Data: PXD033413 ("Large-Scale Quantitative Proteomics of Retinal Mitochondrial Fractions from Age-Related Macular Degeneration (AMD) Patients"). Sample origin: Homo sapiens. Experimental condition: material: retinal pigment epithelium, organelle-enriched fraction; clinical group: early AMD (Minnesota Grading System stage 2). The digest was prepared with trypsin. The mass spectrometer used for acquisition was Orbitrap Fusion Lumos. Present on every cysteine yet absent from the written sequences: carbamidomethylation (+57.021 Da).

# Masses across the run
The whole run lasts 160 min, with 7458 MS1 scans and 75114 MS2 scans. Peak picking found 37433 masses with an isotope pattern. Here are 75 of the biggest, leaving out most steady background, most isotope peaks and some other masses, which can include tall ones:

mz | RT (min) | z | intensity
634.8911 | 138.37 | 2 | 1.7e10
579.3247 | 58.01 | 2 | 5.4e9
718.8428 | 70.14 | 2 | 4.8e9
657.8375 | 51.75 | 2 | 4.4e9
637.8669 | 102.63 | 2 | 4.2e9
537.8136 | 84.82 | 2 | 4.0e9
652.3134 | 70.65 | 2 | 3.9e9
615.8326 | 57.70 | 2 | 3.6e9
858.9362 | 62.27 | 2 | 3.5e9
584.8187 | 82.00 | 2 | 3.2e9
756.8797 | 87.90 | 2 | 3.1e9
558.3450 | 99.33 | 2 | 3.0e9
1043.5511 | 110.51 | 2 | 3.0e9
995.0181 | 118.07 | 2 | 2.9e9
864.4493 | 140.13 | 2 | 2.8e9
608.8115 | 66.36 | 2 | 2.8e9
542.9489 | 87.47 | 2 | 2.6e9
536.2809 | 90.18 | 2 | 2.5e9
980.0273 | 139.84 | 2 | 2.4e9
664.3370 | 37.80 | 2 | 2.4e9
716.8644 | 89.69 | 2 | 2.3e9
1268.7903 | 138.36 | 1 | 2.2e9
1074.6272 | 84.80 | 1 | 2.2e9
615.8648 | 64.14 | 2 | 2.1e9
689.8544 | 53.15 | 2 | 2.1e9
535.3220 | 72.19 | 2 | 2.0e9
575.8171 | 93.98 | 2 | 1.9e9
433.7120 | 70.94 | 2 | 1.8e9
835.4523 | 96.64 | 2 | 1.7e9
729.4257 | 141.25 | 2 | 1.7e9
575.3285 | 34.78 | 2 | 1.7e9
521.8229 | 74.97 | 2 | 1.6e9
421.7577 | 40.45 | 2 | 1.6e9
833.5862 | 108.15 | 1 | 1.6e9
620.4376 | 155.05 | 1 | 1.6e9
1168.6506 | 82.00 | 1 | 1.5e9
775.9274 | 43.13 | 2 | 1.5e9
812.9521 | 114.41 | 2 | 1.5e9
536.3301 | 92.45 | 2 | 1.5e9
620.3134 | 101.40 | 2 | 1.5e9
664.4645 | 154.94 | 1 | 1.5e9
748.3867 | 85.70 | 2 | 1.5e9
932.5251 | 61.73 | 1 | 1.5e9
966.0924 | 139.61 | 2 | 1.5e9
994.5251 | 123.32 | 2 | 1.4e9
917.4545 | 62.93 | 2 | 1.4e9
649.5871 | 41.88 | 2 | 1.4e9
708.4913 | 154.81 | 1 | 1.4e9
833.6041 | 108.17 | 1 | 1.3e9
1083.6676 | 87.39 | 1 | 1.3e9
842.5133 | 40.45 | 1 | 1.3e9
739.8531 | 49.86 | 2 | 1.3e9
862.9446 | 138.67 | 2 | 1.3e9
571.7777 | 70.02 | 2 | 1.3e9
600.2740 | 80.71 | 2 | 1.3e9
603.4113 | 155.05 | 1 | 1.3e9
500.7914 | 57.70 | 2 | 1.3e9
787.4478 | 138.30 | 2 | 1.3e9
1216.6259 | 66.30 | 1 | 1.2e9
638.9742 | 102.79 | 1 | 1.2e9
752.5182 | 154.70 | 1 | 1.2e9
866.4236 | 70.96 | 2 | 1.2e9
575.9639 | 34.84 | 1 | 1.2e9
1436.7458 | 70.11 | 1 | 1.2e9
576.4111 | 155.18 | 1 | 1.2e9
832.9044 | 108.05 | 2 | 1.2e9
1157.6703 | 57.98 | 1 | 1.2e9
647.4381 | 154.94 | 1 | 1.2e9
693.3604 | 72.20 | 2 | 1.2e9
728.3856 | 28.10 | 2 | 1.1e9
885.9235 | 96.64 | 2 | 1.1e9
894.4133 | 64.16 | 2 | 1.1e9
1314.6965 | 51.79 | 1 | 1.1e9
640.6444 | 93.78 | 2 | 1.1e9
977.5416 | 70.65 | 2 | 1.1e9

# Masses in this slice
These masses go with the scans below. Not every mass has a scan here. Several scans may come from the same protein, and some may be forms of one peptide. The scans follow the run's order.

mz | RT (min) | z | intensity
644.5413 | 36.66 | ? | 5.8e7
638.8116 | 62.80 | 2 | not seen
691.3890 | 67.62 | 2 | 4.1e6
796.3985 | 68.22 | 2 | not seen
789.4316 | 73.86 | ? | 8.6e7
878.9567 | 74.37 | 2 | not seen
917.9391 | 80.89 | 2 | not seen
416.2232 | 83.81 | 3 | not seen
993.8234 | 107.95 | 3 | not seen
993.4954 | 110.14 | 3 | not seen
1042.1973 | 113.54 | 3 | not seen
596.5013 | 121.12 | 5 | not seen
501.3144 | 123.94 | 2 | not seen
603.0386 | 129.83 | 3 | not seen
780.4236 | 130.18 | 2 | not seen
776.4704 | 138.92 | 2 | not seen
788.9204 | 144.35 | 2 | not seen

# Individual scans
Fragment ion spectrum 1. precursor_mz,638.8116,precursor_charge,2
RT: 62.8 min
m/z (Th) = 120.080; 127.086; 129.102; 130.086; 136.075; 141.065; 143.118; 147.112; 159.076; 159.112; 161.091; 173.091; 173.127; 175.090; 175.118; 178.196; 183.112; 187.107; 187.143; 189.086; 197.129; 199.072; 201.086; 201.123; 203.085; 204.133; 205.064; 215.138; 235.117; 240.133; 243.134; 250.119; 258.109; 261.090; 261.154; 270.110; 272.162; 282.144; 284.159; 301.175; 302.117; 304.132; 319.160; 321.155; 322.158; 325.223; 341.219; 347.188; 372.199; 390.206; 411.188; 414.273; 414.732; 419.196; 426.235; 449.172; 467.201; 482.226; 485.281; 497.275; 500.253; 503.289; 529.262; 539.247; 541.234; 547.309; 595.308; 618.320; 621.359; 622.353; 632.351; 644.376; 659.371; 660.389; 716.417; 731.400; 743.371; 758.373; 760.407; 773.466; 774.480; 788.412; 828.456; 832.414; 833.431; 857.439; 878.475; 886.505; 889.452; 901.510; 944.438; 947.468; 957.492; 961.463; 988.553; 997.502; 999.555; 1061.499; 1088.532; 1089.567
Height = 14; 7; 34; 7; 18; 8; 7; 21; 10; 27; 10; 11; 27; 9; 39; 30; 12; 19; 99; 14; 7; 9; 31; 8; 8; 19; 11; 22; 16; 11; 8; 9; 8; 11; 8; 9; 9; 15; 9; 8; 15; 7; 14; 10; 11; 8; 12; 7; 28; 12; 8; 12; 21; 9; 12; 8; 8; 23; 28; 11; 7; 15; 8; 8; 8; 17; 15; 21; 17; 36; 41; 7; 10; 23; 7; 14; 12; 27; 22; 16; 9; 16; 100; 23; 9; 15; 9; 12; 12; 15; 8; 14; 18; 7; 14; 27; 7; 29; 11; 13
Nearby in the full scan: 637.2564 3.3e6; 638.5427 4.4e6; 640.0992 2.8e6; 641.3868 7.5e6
Ions assigned:
| m/z | ion |
|---|---|
| 175.118 | y1 +R |
| 390.206 | y4 +SGA |
| 503.289 | y5 +L |
| 618.320 | y6 +D |
| 731.400 | y7 +L |
| 828.456 | y8 +P |
| 414.732 | y8(2+) |
| 957.492 | y9 +E |
| 1088.532 | y10 +M |
| 189.086 | b2 +TS |
| 449.172 | b4 +ME |
| 372.199 | y4-H2O |
| 485.281 | y5-H2O |
| 302.117 | b3-H2O |
| 161.091 | a2 |
First choice: TSMEPLDLSGAR
Reliability: 99%

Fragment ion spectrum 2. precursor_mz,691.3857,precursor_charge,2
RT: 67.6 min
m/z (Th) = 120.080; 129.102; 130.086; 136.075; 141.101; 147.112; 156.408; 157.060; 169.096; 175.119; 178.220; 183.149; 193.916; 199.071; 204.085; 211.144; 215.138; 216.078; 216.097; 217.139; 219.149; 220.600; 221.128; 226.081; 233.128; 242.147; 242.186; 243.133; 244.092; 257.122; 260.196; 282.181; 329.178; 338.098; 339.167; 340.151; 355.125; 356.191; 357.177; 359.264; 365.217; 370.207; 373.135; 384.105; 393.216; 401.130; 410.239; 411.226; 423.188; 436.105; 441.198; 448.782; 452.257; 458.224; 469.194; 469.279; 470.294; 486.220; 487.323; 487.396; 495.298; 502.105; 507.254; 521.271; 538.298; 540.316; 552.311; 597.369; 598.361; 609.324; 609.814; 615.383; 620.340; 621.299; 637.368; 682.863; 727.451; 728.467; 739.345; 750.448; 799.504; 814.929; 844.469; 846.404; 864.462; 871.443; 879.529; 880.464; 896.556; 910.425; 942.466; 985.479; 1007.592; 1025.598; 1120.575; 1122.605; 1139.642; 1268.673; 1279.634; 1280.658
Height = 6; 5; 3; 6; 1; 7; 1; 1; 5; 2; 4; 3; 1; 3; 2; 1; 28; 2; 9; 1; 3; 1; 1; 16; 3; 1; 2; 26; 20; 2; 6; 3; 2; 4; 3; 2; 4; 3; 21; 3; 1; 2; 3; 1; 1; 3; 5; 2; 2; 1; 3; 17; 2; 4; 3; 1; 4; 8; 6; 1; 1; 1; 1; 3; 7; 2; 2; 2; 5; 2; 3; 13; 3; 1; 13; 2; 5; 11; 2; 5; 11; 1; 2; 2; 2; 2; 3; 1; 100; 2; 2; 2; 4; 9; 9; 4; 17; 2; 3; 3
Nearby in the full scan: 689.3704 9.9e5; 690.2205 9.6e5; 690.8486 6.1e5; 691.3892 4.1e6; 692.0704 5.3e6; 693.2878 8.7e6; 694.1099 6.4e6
Ions assigned:
| m/z | ion |
|---|---|
| 147.112 | y1 +K |
| 260.196 | y2 +L |
| 359.264 | y3 +V |
| 487.323 | y4 +Q |
| 615.383 | y5 +Q |
| 728.467 | y6 +I |
| 799.504 | y7 +A |
| 896.556 | y8 +P |
| 448.782 | y8(2+) |
| 1025.598 | y9 +E |
| 1139.642 | y10 +N |
| 1268.673 | y11 +E |
| 243.133 | b2 +LE |
| 357.177 | b3 +N |
| 486.220 | b4 +E |
| 129.102 | y1-H2O |
| 130.086 | y1-NH3 |
| 242.186 | y2-H2O |
| 470.294 | y4-NH3 |
| 598.361 | y5-NH3 |
| 879.529 | y8-NH3 |
| 1007.592 | y9-H2O |
| 1122.605 | y10-NH3 |
| 339.167 | b3-H2O |
| 340.151 | b3-NH3 |
| 469.194 | b4-NH3 |
| 215.138 | a2 |
| 329.178 | a3 |
| 458.224 | a4 |
| 141.101 | internal PA-CO |
| 169.096 | internal PA |
| 216.097 | internal EN-CO |
| 226.081 | internal EN-H2O |
| 244.092 | internal EN |
| 257.122 | internal QQ |
| 282.181 | internal PAI |
| 355.125 | internal ENE-H2O |
| 356.191 | internal QQV |
| 370.207 | internal IQQ |
| 373.135 | internal ENE |
| 410.239 | internal PAIQ |
| 411.226 | internal EPAI |
| 469.279 | internal IQQV |
| 538.298 | internal PAIQQ |
| 637.368 | internal PAIQQV |
First choice: LENEPAIQQVLK
Reliability: 99%

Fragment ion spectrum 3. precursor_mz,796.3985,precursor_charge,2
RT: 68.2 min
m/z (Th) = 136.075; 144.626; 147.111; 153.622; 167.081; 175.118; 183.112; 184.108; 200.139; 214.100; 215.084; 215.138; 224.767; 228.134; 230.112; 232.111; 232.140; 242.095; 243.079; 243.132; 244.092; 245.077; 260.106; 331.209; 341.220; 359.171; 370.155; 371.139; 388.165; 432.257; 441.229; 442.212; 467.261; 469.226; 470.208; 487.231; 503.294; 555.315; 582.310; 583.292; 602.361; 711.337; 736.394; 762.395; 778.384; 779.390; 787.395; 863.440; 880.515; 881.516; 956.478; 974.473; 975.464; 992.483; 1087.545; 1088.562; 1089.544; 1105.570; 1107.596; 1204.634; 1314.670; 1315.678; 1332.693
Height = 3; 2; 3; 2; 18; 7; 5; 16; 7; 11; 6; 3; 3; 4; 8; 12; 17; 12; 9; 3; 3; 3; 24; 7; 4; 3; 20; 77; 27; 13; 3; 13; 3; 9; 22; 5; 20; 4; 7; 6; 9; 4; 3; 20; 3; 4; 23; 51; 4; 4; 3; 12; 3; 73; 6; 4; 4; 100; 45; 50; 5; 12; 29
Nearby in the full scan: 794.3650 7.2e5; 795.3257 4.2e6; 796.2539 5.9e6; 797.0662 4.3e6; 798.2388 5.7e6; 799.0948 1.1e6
Ions assigned:
| m/z | ion |
|---|---|
| 175.118 | y1 +R |
| 232.140 | y2 +G |
| 331.209 | y3 +V |
| 432.257 | y4 +T |
| 503.294 | y5 +A |
| 602.361 | y6 +V |
| 762.395 | y7 +C |
| 863.440 | y8 +T |
| 992.483 | y9 +E |
| 1105.570 | y10 +L |
| 1204.634 | y11 +V |
| 1332.693 | y12 +Q |
| 260.106 | b2 +QM |
| 388.165 | b3 +Q |
| 487.231 | b4 +V |
| 974.473 | y9-H2O |
| 975.464 | y9-NH3 |
| 1315.678 | y12-NH3 |
| 242.095 | b2-H2O |
| 243.079 | b2-NH3 |
| 370.155 | b3-H2O |
| 371.139 | b3-NH3 |
| 469.226 | b4-H2O |
| 470.208 | b4-NH3 |
| 582.310 | b5-H2O |
| 583.292 | b5-NH3 |
| 232.111 | a2 |
| 787.395 | parent-H2O(2+) |
| 200.139 | internal QV-CO |
| 215.138 | internal LE-CO |
| 228.134 | internal QV |
| 243.132 | internal LE |
| 341.220 | internal QVL |
First choice: QMQVLETCVATVGR
Reliability: 99%

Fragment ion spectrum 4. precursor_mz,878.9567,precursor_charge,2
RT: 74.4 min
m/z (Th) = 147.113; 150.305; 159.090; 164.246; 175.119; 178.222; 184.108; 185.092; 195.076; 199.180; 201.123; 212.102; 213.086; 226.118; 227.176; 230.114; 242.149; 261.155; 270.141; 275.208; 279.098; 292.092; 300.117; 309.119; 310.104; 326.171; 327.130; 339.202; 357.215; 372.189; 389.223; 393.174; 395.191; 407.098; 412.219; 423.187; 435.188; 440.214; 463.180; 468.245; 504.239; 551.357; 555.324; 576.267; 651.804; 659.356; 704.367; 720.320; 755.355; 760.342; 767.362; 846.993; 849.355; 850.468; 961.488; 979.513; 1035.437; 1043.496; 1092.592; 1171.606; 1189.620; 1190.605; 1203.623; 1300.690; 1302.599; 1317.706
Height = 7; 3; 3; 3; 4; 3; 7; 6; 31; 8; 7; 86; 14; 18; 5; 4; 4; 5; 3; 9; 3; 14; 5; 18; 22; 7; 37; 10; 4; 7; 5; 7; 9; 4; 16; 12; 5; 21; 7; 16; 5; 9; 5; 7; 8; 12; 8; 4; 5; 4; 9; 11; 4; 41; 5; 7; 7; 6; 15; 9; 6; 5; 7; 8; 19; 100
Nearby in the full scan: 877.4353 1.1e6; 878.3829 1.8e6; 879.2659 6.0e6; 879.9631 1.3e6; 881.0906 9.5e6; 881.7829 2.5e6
Ions assigned: none
First choice: no confident match

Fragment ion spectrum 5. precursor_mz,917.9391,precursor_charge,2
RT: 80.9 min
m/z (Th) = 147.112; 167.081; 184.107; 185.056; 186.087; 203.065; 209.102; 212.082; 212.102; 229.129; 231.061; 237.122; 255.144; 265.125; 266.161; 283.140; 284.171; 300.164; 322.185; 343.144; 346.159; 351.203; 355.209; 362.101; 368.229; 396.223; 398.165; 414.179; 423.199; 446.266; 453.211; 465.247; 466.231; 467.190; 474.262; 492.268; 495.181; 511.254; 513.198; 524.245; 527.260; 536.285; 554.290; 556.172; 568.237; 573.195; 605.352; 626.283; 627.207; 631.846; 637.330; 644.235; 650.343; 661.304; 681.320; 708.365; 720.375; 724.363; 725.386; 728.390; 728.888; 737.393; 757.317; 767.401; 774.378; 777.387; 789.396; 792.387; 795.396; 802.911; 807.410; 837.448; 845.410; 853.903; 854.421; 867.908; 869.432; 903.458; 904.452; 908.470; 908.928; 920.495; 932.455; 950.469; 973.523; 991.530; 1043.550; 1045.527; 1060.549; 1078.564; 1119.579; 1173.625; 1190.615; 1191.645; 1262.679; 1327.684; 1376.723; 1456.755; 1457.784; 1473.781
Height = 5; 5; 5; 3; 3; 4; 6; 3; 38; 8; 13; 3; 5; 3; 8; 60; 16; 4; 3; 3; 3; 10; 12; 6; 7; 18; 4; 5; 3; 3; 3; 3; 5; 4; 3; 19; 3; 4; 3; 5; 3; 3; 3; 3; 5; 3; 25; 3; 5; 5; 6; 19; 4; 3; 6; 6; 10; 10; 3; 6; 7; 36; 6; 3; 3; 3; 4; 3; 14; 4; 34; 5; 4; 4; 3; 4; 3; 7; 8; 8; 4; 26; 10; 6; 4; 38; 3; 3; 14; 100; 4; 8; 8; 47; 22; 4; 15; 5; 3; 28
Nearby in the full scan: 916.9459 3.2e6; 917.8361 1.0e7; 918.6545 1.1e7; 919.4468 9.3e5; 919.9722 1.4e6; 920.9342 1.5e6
Ions assigned:
| m/z | ion |
|---|---|
| 147.112 | y1 +K |
| 284.171 | y2 +H |
| 355.209 | y3 +A |
| 492.268 | y4 +H |
| 605.352 | y5 +L |
| 720.375 | y6 +D |
| 807.410 | y7 +S |
| 920.495 | y8 +L |
| 991.530 | y9 +A |
| 1078.564 | y10 +S |
| 1191.645 | y11 +L |
| 1262.679 | y12 +A |
| 631.846 | y12(2+) |
| 1376.723 | y13 +N |
| 1473.781 | y14 +P |
| 737.393 | y14(2+) |
| 802.911 | y15(2+) +M |
| 231.061 | b2 +DD |
| 362.101 | b3 +M |
| 573.195 | b5 +PN |
| 644.235 | b6 +A |
| 757.317 | b7 +L |
| 266.161 | y2-H2O |
| 789.396 | y7-H2O |
| 903.458 | y8-NH3 |
| 973.523 | y9-H2O |
| 1060.549 | y10-H2O |
| 1173.625 | y11-H2O |
| 1456.755 | y14-NH3 |
| 728.390 | y14-H2O(2+) |
| 556.172 | b5-NH3 |
| 627.207 | b6-NH3 |
| 203.065 | a2 |
| 908.928 | parent-H2O(2+) |
| 184.107 | internal PN-CO |
| 186.087 | internal NA |
| 209.102 | internal HA |
| 212.102 | internal PN |
| 283.140 | internal PNA |
| 322.185 | internal LHA |
| 343.144 | internal MPN |
| 346.159 | internal HAH |
| 396.223 | internal PNAL |
| 414.179 | internal MPNA |
| 453.211 | internal SDLH |
| 554.290 | internal PNALSA |
| 728.888 | y14-H2O(2+) 13C |
First choice: DDMPNALSALSDLHAHK
Reliability: 99%

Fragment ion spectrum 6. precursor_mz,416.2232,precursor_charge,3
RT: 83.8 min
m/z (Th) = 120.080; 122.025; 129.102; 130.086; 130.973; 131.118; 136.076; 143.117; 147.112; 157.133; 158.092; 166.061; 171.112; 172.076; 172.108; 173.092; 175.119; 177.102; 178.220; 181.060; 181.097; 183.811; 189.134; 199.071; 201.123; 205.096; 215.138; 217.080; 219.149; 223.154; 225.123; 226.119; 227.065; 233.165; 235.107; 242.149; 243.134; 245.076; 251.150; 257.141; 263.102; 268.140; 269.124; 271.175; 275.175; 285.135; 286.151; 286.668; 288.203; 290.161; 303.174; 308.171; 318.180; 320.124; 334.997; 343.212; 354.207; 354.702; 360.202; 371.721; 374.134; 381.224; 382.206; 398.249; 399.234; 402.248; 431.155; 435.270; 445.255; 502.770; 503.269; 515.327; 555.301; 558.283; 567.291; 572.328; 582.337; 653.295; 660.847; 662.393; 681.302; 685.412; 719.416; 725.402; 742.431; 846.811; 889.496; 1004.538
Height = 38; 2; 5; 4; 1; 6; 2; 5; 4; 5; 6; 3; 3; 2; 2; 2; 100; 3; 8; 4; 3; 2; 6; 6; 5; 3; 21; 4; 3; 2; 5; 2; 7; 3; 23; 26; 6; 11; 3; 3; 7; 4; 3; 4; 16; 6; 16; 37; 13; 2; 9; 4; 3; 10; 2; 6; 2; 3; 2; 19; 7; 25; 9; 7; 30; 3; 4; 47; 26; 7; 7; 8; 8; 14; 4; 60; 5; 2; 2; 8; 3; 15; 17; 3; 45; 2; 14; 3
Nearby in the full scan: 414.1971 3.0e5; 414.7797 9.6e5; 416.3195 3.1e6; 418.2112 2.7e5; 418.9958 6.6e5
Ions assigned:
| m/z | ion |
|---|---|
| 189.134 | y1 +R(me) |
| 288.203 | y2 +V |
| 435.270 | y3 +F |
| 572.328 | y4 +H |
| 286.668 | y4(2+) |
| 685.412 | y5 +L |
| 343.212 | y5(2+) |
| 742.431 | y6 +G |
| 371.721 | y6(2+) |
| 889.496 | y7 +F |
| 445.255 | y7(2+) |
| 1004.538 | y8 +D |
| 502.770 | y8(2+) |
| 567.291 | y9(2+) +E |
| 243.134 | b2 +IE |
| 172.108 | y1-NH3 |
| 271.175 | y2-NH3 |
| 555.301 | y4-NH3 |
| 725.402 | y6-NH3 |
| 558.283 | y9-H2O(2+) |
| 225.123 | b2-H2O |
| 215.138 | a2 |
| 143.117 | internal GL-CO |
| 171.112 | internal GL |
| 177.102 | internal FG-CO |
| 205.096 | internal FG |
| 217.080 | internal ED-CO |
| 223.154 | internal LH-CO |
| 227.065 | internal ED-H2O |
| 235.107 | internal DF-CO |
| 245.076 | internal ED |
| 251.150 | internal LH |
| 257.141 | internal HF-CO |
| 263.102 | internal DF |
| 285.135 | internal HF |
| 308.171 | internal GLH |
| 318.180 | internal FGL |
| 320.124 | internal DFG |
| 120.080 | Imm-F |
| 503.269 | y8(2+) 13C |
First choice: IEDFGLHFVR(me)
Reliability: 80%

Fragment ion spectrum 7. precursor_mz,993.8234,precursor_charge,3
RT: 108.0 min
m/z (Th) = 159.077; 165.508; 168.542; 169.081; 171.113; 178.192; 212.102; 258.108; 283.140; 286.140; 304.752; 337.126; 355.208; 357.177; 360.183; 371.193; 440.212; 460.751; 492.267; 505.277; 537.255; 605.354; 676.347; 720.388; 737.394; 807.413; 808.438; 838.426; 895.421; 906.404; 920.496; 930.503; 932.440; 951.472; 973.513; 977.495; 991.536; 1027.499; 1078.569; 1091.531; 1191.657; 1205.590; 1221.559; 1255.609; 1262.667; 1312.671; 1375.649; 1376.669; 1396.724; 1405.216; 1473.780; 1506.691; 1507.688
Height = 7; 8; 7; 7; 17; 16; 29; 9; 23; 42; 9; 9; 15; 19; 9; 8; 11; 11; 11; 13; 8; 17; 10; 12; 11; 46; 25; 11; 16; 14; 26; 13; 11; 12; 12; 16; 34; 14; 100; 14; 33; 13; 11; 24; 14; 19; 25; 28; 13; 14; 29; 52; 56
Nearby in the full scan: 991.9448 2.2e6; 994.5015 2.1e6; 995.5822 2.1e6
Compared with scan 5, the neutral mass is about 1144.58 Da heavier. Recurring here: that scan's y6, y7, y8, y9, y10, y11, y14 and y14(2+). Moved by the same mass: that scan's b2 to 1375.649 (b14 here), b3 to 1506.691 (b15 here).
Ions assigned:
| m/z | ion |
|---|---|
| 355.208 | y3 +AHK |
| 492.267 | y4 +H |
| 605.354 | y5 +L |
| 720.388 | y6 +D |
| 807.413 | y7 +S |
| 920.496 | y8 +L |
| 460.751 | y8(2+) |
| 991.536 | y9 +A |
| 1078.569 | y10 +S |
| 1191.657 | y11 +L |
| 1473.780 | y14 +PNA |
| 737.394 | y14(2+) |
| 1255.609 | y24(2+) |
| 171.113 | b2 +VA |
| 286.140 | b3 +D |
| 357.177 | b4 +A |
| 838.426 | b9 |
| 1375.649 | b14 |
| 1506.691 | b15 +M |
| 973.513 | y9-H2O |
| 1027.499 | y19-NH3(2+) |
| 159.077 | internal SA |
| 212.102 | internal PN |
| 258.108 | internal ADA |
| 283.140 | internal PNA |
| 371.193 | internal ADAL |
| 1507.688 | b15 13C |
First choice: VADALTN(-nh3)AVAHVDDMPNALSALSDLHAHK
Reliability: 55%

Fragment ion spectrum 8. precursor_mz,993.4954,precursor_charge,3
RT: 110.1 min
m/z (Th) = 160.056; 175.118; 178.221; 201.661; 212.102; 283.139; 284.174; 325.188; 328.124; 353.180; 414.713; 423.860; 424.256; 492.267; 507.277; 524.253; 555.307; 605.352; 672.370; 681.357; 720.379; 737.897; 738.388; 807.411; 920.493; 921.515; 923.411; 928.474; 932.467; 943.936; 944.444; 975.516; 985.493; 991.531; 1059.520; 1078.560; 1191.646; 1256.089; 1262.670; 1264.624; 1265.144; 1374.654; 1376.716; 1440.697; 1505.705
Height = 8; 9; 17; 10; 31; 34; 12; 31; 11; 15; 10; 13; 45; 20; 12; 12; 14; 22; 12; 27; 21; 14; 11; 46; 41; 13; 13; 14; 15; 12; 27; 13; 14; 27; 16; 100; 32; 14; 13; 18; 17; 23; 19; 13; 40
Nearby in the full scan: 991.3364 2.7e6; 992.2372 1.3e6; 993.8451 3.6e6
Ions assigned:
| m/z | ion |
|---|---|
| 284.174 | y2 +HK |
| 492.267 | y4 +HA |
| 605.352 | y5 +L |
| 720.379 | y6 +D |
| 807.411 | y7 +S |
| 920.493 | y8 +L |
| 991.531 | y9 +A |
| 1078.560 | y10 +S |
| 1191.646 | y11 +L |
| 1262.670 | y12 +A |
| 1376.716 | y13 +N |
| 1374.654 | b14 |
| 1505.705 | b15 +M |
| 212.102 | internal PN |
| 283.139 | internal PNA |
| 353.180 | internal AD(-h2o)AL |
First choice: VAD(-h2o)ALTNAVAHVDDMPNALSALSDLHAHK
Reliability: 40%
Other candidates: VADALT(-h2o)NAVAHVDDMPNALSALSDLHAHK (20%); VADALTNAVAHVD(-h2o)DMPNALSALSDLHAHK (10%); VADALTNAVAHVDD(-h2o)MPNALSALSDLHAHK (10%)

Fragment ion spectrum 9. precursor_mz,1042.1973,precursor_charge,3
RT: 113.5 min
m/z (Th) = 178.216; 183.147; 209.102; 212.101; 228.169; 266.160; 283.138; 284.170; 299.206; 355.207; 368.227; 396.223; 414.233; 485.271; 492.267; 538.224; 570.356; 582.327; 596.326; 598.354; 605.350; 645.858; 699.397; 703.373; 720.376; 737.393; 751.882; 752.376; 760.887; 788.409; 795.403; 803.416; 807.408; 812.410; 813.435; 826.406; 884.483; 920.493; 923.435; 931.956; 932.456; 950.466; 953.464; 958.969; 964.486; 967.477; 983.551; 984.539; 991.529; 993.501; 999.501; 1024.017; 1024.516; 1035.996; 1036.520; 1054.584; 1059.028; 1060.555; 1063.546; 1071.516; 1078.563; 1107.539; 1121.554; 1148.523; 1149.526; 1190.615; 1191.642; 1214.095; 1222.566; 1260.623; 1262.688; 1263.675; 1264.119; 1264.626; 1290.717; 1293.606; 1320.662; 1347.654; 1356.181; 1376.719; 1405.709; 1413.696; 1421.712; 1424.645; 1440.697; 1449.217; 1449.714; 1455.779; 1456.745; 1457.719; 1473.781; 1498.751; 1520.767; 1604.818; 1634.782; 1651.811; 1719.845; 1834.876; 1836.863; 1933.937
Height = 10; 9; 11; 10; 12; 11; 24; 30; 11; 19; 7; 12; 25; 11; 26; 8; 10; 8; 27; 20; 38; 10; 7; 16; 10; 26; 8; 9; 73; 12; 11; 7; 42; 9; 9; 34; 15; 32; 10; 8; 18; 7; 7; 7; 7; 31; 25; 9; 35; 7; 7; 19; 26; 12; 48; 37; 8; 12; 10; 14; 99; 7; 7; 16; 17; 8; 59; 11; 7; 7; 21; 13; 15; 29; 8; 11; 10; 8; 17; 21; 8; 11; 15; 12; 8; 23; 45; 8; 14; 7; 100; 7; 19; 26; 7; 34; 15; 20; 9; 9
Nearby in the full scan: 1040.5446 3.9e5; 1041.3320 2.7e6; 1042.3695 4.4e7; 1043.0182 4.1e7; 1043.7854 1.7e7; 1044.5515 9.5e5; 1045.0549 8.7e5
Relative to scan 5, this peptide measures about 1289.71 Da heavier. Recurring here: scan 5's y7, y8, y9, y10, y12, y13, y14 and y14(2+). Shifted by that mass: scan 5's b2 to 1520.767 (b15 here), b3 to 1651.811 (b16 here), b6 to 1933.937 (b19 here).
Ions assigned:
| m/z | ion |
|---|---|
| 284.170 | y2 +HK |
| 355.207 | y3 +A |
| 492.267 | y4 +H |
| 605.350 | y5 +L |
| 720.376 | y6 +D |
| 807.408 | y7 +S |
| 920.493 | y8 +L |
| 991.529 | y9 +A |
| 1078.563 | y10 +S |
| 1262.688 | y12 +AL |
| 1376.719 | y13 +N |
| 1473.781 | y14 +P |
| 737.393 | y14(2+) |
| 1604.818 | y15 +M |
| 1719.845 | y16 +D |
| 1834.876 | y17 +D |
| 1035.996 | y19(2+) +HV |
| 1071.516 | y20(2+) +A |
| 1264.119 | y24(2+) |
| 1320.662 | y25(2+) +L |
| 1356.181 | y26(2+) +A |
| 1413.696 | y27(2+) +D |
| 1449.217 | y28(2+) +A |
| 1498.751 | y29(2+) +V |
| 999.501 | y29(3+) |
| 228.169 | b2 +KV |
| 299.206 | b3 +A |
| 414.233 | b4 +D |
| 485.271 | b5 +A |
| 598.354 | b6 +L |
| 699.397 | b7 +T |
| 884.483 | b9 +NA |
| 983.551 | b10 +V |
| 1054.584 | b11 +A |
| 1191.642 | b12 +H |
| 596.326 | b12(2+) |
| 1290.717 | b13 +V |
| 645.858 | b13(2+) |
| 703.373 | b14(2+) +D |
| 1520.767 | b15 +D |
| 760.887 | b15(2+) |
| 1651.811 | b16 +M |
| 826.406 | b16(2+) |
| 931.956 | b18(2+) +PN |
| 1933.937 | b19 +A |
| 967.477 | b19(2+) |
| 1024.017 | b20(2+) +L |
| 1260.623 | b25(2+) |
| 266.160 | y2-H2O |
| 1060.555 | y10-H2O |
| 1455.779 | y14-H2O |
| 1456.745 | y14-NH3 |
| 1347.654 | y26-NH3(2+) |
| 1440.697 | y28-NH3(2+) |
| 396.223 | b4-H2O |
| 751.882 | b15-H2O(2+) |
| 752.376 | b15-NH3(2+) |
| 1634.782 | b16-NH3 |
| 923.435 | b18-NH3(2+) |
| 958.969 | b19-NH3(2+) |
| 1059.028 | b21-NH3(2+) |
| 570.356 | a6 |
| 1036.520 | parent-NH3(3+) |
| 209.102 | internal AH |
| 212.101 | internal PN |
| 283.138 | internal PNA |
| 932.456 | b18(2+) 13C |
| 1024.516 | b20(2+) 13C |
| 1264.626 | y24(2+) 13C |
| 1449.714 | y28(2+) 13C |
First choice: KVADALTNAVAHVDDMPNALSALSDLHAHK
Reliability: 99%

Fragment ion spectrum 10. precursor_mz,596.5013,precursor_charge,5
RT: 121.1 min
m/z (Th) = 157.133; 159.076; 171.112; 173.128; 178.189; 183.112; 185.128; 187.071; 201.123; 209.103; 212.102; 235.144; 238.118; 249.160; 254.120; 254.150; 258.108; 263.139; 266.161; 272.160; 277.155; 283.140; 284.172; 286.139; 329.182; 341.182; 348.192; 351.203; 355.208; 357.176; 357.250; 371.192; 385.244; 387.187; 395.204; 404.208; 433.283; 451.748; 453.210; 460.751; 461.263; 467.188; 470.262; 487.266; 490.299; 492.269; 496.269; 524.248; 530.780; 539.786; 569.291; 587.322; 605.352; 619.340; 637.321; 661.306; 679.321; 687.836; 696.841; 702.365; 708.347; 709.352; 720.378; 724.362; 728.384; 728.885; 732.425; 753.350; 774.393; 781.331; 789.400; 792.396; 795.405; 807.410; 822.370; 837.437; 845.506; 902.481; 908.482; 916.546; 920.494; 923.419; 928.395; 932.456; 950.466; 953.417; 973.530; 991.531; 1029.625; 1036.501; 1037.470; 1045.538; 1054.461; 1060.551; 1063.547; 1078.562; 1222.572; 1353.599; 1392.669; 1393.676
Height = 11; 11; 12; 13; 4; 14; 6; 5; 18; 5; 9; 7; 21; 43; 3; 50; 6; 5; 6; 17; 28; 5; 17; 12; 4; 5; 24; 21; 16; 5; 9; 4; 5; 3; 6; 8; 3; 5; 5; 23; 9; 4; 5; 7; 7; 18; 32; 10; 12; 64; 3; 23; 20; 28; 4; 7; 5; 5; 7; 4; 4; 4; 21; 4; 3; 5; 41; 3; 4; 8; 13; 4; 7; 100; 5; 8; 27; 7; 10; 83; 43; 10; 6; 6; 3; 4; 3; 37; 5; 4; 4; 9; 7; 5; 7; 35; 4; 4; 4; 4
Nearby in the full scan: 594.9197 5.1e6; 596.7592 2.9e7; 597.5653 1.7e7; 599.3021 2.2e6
Ions assigned: none
First choice: no confident match

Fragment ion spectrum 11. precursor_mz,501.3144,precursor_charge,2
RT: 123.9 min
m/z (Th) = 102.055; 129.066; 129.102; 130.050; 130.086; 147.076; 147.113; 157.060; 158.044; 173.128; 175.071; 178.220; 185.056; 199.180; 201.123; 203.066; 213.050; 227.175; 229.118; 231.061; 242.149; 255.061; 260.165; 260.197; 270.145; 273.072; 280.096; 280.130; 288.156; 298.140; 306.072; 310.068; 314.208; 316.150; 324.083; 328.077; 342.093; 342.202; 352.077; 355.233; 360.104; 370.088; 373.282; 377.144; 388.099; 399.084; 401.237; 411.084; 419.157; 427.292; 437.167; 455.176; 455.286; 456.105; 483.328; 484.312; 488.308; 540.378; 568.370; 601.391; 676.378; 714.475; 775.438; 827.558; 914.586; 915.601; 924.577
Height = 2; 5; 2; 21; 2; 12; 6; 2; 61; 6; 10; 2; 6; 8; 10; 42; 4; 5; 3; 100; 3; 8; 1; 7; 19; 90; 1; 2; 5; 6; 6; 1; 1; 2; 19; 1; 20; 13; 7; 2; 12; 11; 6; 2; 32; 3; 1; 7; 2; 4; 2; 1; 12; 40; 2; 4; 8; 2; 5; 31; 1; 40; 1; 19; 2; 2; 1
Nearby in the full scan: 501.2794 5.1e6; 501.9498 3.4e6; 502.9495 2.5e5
Ions assigned:
| m/z | ion |
|---|---|
| 147.113 | y1 +K |
| 260.197 | y2 +I |
| 373.282 | y3 +L |
| 488.308 | y4 +D |
| 601.391 | y5 +L |
| 714.475 | y6 +L |
| 827.558 | y7 +L |
| 914.586 | y8 +S |
| 175.071 | b2 +SS |
| 288.156 | b3 +L |
| 401.237 | b4 +L |
| 129.102 | y1-H2O |
| 130.086 | y1-NH3 |
| 157.060 | b2-H2O |
| 270.145 | b3-H2O |
| 147.076 | a2 |
| 314.208 | internal SLL |
| 342.202 | internal LLD |
| 427.292 | internal SLLL |
| 455.286 | internal LLLD |
First choice: SSLLLDLIK
Reliability: 99%

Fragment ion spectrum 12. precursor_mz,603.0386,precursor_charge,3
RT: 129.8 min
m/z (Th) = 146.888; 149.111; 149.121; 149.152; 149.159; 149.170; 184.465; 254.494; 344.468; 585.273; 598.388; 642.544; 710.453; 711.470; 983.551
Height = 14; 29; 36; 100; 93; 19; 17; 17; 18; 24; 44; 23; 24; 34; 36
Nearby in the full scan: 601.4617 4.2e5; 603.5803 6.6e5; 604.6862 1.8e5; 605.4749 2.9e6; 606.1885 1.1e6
Ions assigned:
| m/z | ion |
|---|---|
| 598.388 | y5 |
| 711.470 | y6 +L |
| 710.453 | b6 |
| 983.551 | b9 +SGE |
First choice: VRVELLSGEILPILQK
Reliability: 90%

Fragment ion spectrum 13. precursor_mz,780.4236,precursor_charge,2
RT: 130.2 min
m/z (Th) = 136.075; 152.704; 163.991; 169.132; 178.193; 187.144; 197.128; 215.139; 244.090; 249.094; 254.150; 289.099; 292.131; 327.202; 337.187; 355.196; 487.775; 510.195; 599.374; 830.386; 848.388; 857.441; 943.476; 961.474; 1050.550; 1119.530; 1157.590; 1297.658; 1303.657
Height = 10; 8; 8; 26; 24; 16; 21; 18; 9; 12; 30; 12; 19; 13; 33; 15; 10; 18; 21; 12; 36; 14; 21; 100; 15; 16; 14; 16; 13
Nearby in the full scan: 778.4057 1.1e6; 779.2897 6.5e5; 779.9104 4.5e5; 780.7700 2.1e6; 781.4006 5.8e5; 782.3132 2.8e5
Ions assigned:
| m/z | ion |
|---|---|
| 599.374 | y6 |
| 510.195 | b5 |
| 848.388 | b9 |
| 961.474 | b10 +L |
| 1157.590 | b12 +PV |
| 830.386 | b9-H2O |
| 1297.658 | b14-H2O |
| 169.132 | internal PV-CO |
| 187.144 | internal TL-CO |
| 197.128 | internal PV |
| 215.139 | internal TL |
| 244.090 | internal GDA |
| 254.150 | internal PVG |
| 355.196 | internal PVGT |
First choice: EGDAHPLGALPVGTLI
Reliability: 90%

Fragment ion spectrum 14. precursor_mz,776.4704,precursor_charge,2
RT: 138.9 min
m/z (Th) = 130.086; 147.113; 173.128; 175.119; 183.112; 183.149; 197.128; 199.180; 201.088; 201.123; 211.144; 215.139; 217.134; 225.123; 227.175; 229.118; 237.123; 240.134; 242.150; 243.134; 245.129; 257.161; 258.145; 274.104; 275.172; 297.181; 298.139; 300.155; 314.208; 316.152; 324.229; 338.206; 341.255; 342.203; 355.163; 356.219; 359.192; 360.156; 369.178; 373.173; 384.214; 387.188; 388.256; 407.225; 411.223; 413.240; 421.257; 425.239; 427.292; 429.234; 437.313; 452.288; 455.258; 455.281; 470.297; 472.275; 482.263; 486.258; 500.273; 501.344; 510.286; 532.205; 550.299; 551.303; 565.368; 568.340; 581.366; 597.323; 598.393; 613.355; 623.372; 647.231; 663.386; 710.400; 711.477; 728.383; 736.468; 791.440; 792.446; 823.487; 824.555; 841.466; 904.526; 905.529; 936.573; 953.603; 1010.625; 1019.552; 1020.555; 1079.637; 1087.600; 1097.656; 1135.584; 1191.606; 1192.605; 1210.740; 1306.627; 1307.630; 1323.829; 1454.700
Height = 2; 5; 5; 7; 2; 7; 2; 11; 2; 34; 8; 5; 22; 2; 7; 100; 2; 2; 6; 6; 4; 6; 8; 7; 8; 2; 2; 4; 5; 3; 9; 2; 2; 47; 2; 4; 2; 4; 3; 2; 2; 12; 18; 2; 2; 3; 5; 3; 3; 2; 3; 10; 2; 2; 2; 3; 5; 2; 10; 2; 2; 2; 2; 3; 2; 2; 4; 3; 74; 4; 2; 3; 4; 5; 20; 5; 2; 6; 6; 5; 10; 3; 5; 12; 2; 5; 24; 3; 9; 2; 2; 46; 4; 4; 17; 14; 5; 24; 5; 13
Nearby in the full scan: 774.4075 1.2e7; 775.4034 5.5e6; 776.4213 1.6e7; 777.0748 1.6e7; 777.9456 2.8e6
Against scan 12, this peptide measures about 255.17 Da lighter. Shared peaks include scan 12's y5 and y6. Shifted by that mass: that scan's b6 to 455.281 (b4 here), b9 to 728.383 (b7 here).
Ions assigned:
| m/z | ion |
|---|---|
| 147.113 | y1 +K |
| 275.172 | y2 +Q |
| 388.256 | y3 +L |
| 501.344 | y4 +I |
| 598.393 | y5 +P |
| 711.477 | y6 +L |
| 824.555 | y7 +I |
| 953.603 | y8 +E |
| 1010.625 | y9 +G |
| 1097.656 | y10 +S |
| 1210.740 | y11 +L |
| 1323.829 | y12 +L |
| 229.118 | b2 +VE |
| 342.203 | b3 +L |
| 455.281 | b4 +L |
| 728.383 | b7 +SGE |
| 841.466 | b8 +I |
| 130.086 | y1-NH3 |
| 257.161 | y2-H2O |
| 258.145 | y2-NH3 |
| 581.366 | y5-NH3 |
| 936.573 | y8-NH3 |
| 1079.637 | y10-H2O |
| 201.123 | a2 |
| 314.208 | a3 |
| 427.292 | a4 |
| 183.149 | internal LP-CO |
| 199.180 | internal LL-CO |
| 211.144 | internal LP |
| 215.139 | internal EL-CO |
| 225.123 | internal EL-H2O |
| 227.175 | internal LL |
| 242.150 | internal LQ |
| 243.134 | internal EL |
| 274.104 | internal SGE |
| 300.155 | internal GEI |
| 324.229 | internal ILP |
| 338.206 | internal ELL-H2O |
| 356.219 | internal ELL |
| 387.188 | internal LSGE |
| 413.240 | internal GEIL |
| 437.313 | internal ILPI |
| 452.288 | internal PILQ |
First choice: VELLSGEILPILQK
Reliability: 99%

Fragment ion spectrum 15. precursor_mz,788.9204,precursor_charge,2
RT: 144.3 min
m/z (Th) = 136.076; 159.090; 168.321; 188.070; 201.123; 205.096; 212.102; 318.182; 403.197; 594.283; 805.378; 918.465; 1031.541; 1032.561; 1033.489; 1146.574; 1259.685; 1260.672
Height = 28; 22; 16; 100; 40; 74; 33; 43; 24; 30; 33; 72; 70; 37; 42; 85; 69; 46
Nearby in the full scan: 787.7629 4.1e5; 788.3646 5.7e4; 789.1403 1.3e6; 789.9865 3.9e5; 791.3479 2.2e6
Ions assigned:
| m/z | ion |
|---|---|
| 205.096 | y1 +W |
| 318.182 | y2 +I |
| 918.465 | b8 |
| 1033.489 | b9 +D |
| 1146.574 | b10 +L |
| 201.123 | a2 |
| 212.102 | internal PN |
| 159.090 | Imm-W |
First choice: DIPNILDHDLIIW
Reliability: 90%

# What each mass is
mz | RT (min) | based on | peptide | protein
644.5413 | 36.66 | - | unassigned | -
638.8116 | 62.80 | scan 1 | TSMEPLDLSGAR | GUCY2D
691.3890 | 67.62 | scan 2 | LENEPAIQQVLK | ACOX2
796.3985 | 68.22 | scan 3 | QMQVLETCVATVGR | MRPL2
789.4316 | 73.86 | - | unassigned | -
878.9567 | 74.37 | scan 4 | unassigned | -
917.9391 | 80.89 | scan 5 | DDMPNALSALSDLHAHK | HBA1 (or a close relative)
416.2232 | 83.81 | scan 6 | IEDFGLHFVR(me) (uncertain) | INPP5K, if the peptide is right
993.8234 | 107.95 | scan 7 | VADALTN(-nh3)AVAHVDDMPNALSALSDLHAHK (uncertain) | HBA1 (or a close relative), if the peptide is right
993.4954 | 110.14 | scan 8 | VAD(-h2o)ALTNAVAHVDDMPNALSALSDLHAHK (site uncertain) | HBA1 (or a close relative)
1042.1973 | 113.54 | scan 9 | KVADALTNAVAHVDDMPNALSALSDLHAHK | HBA1 (or a close relative)
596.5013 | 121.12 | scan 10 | unassigned | -
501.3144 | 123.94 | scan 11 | SSLLLDLIK | GUCY2D (or a close relative)
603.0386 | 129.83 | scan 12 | VRVELLSGEILPILQK | ACOX2
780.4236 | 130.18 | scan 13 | EGDAHPLGALPVGTLI | MRPL2
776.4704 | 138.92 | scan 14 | VELLSGEILPILQK | ACOX2
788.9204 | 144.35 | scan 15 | DIPNILDHDLIIW | INPP5K

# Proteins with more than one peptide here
- Scans 1 and 11: 2 peptides of Retinal guanylyl cyclase 1 (GUCY2D, Q02846). These scans cover residues 216-227 and 644-652 of its 1103 residues. 1 of the peptides could also come from a close relative.
- Scans 2, 12 and 14: 3 peptides of Peroxisomal acyl-coenzyme A oxidase 2 (ACOX2, Q99424). These scans cover residues 296-311 and 562-573 of its 681 residues.
- Scans 3 and 13: 2 peptides of Large ribosomal subunit protein uL2m (MRPL2, Q5T653). These scans cover residues 178-193 and 233-246 of its 305 residues.
- Scans 5, 8 and 9: 3 peptides of Hemoglobin subunit alpha (HBA1, P69905). These scans cover residues 62-91 of its 142 residues. Scan 7 may belong here too.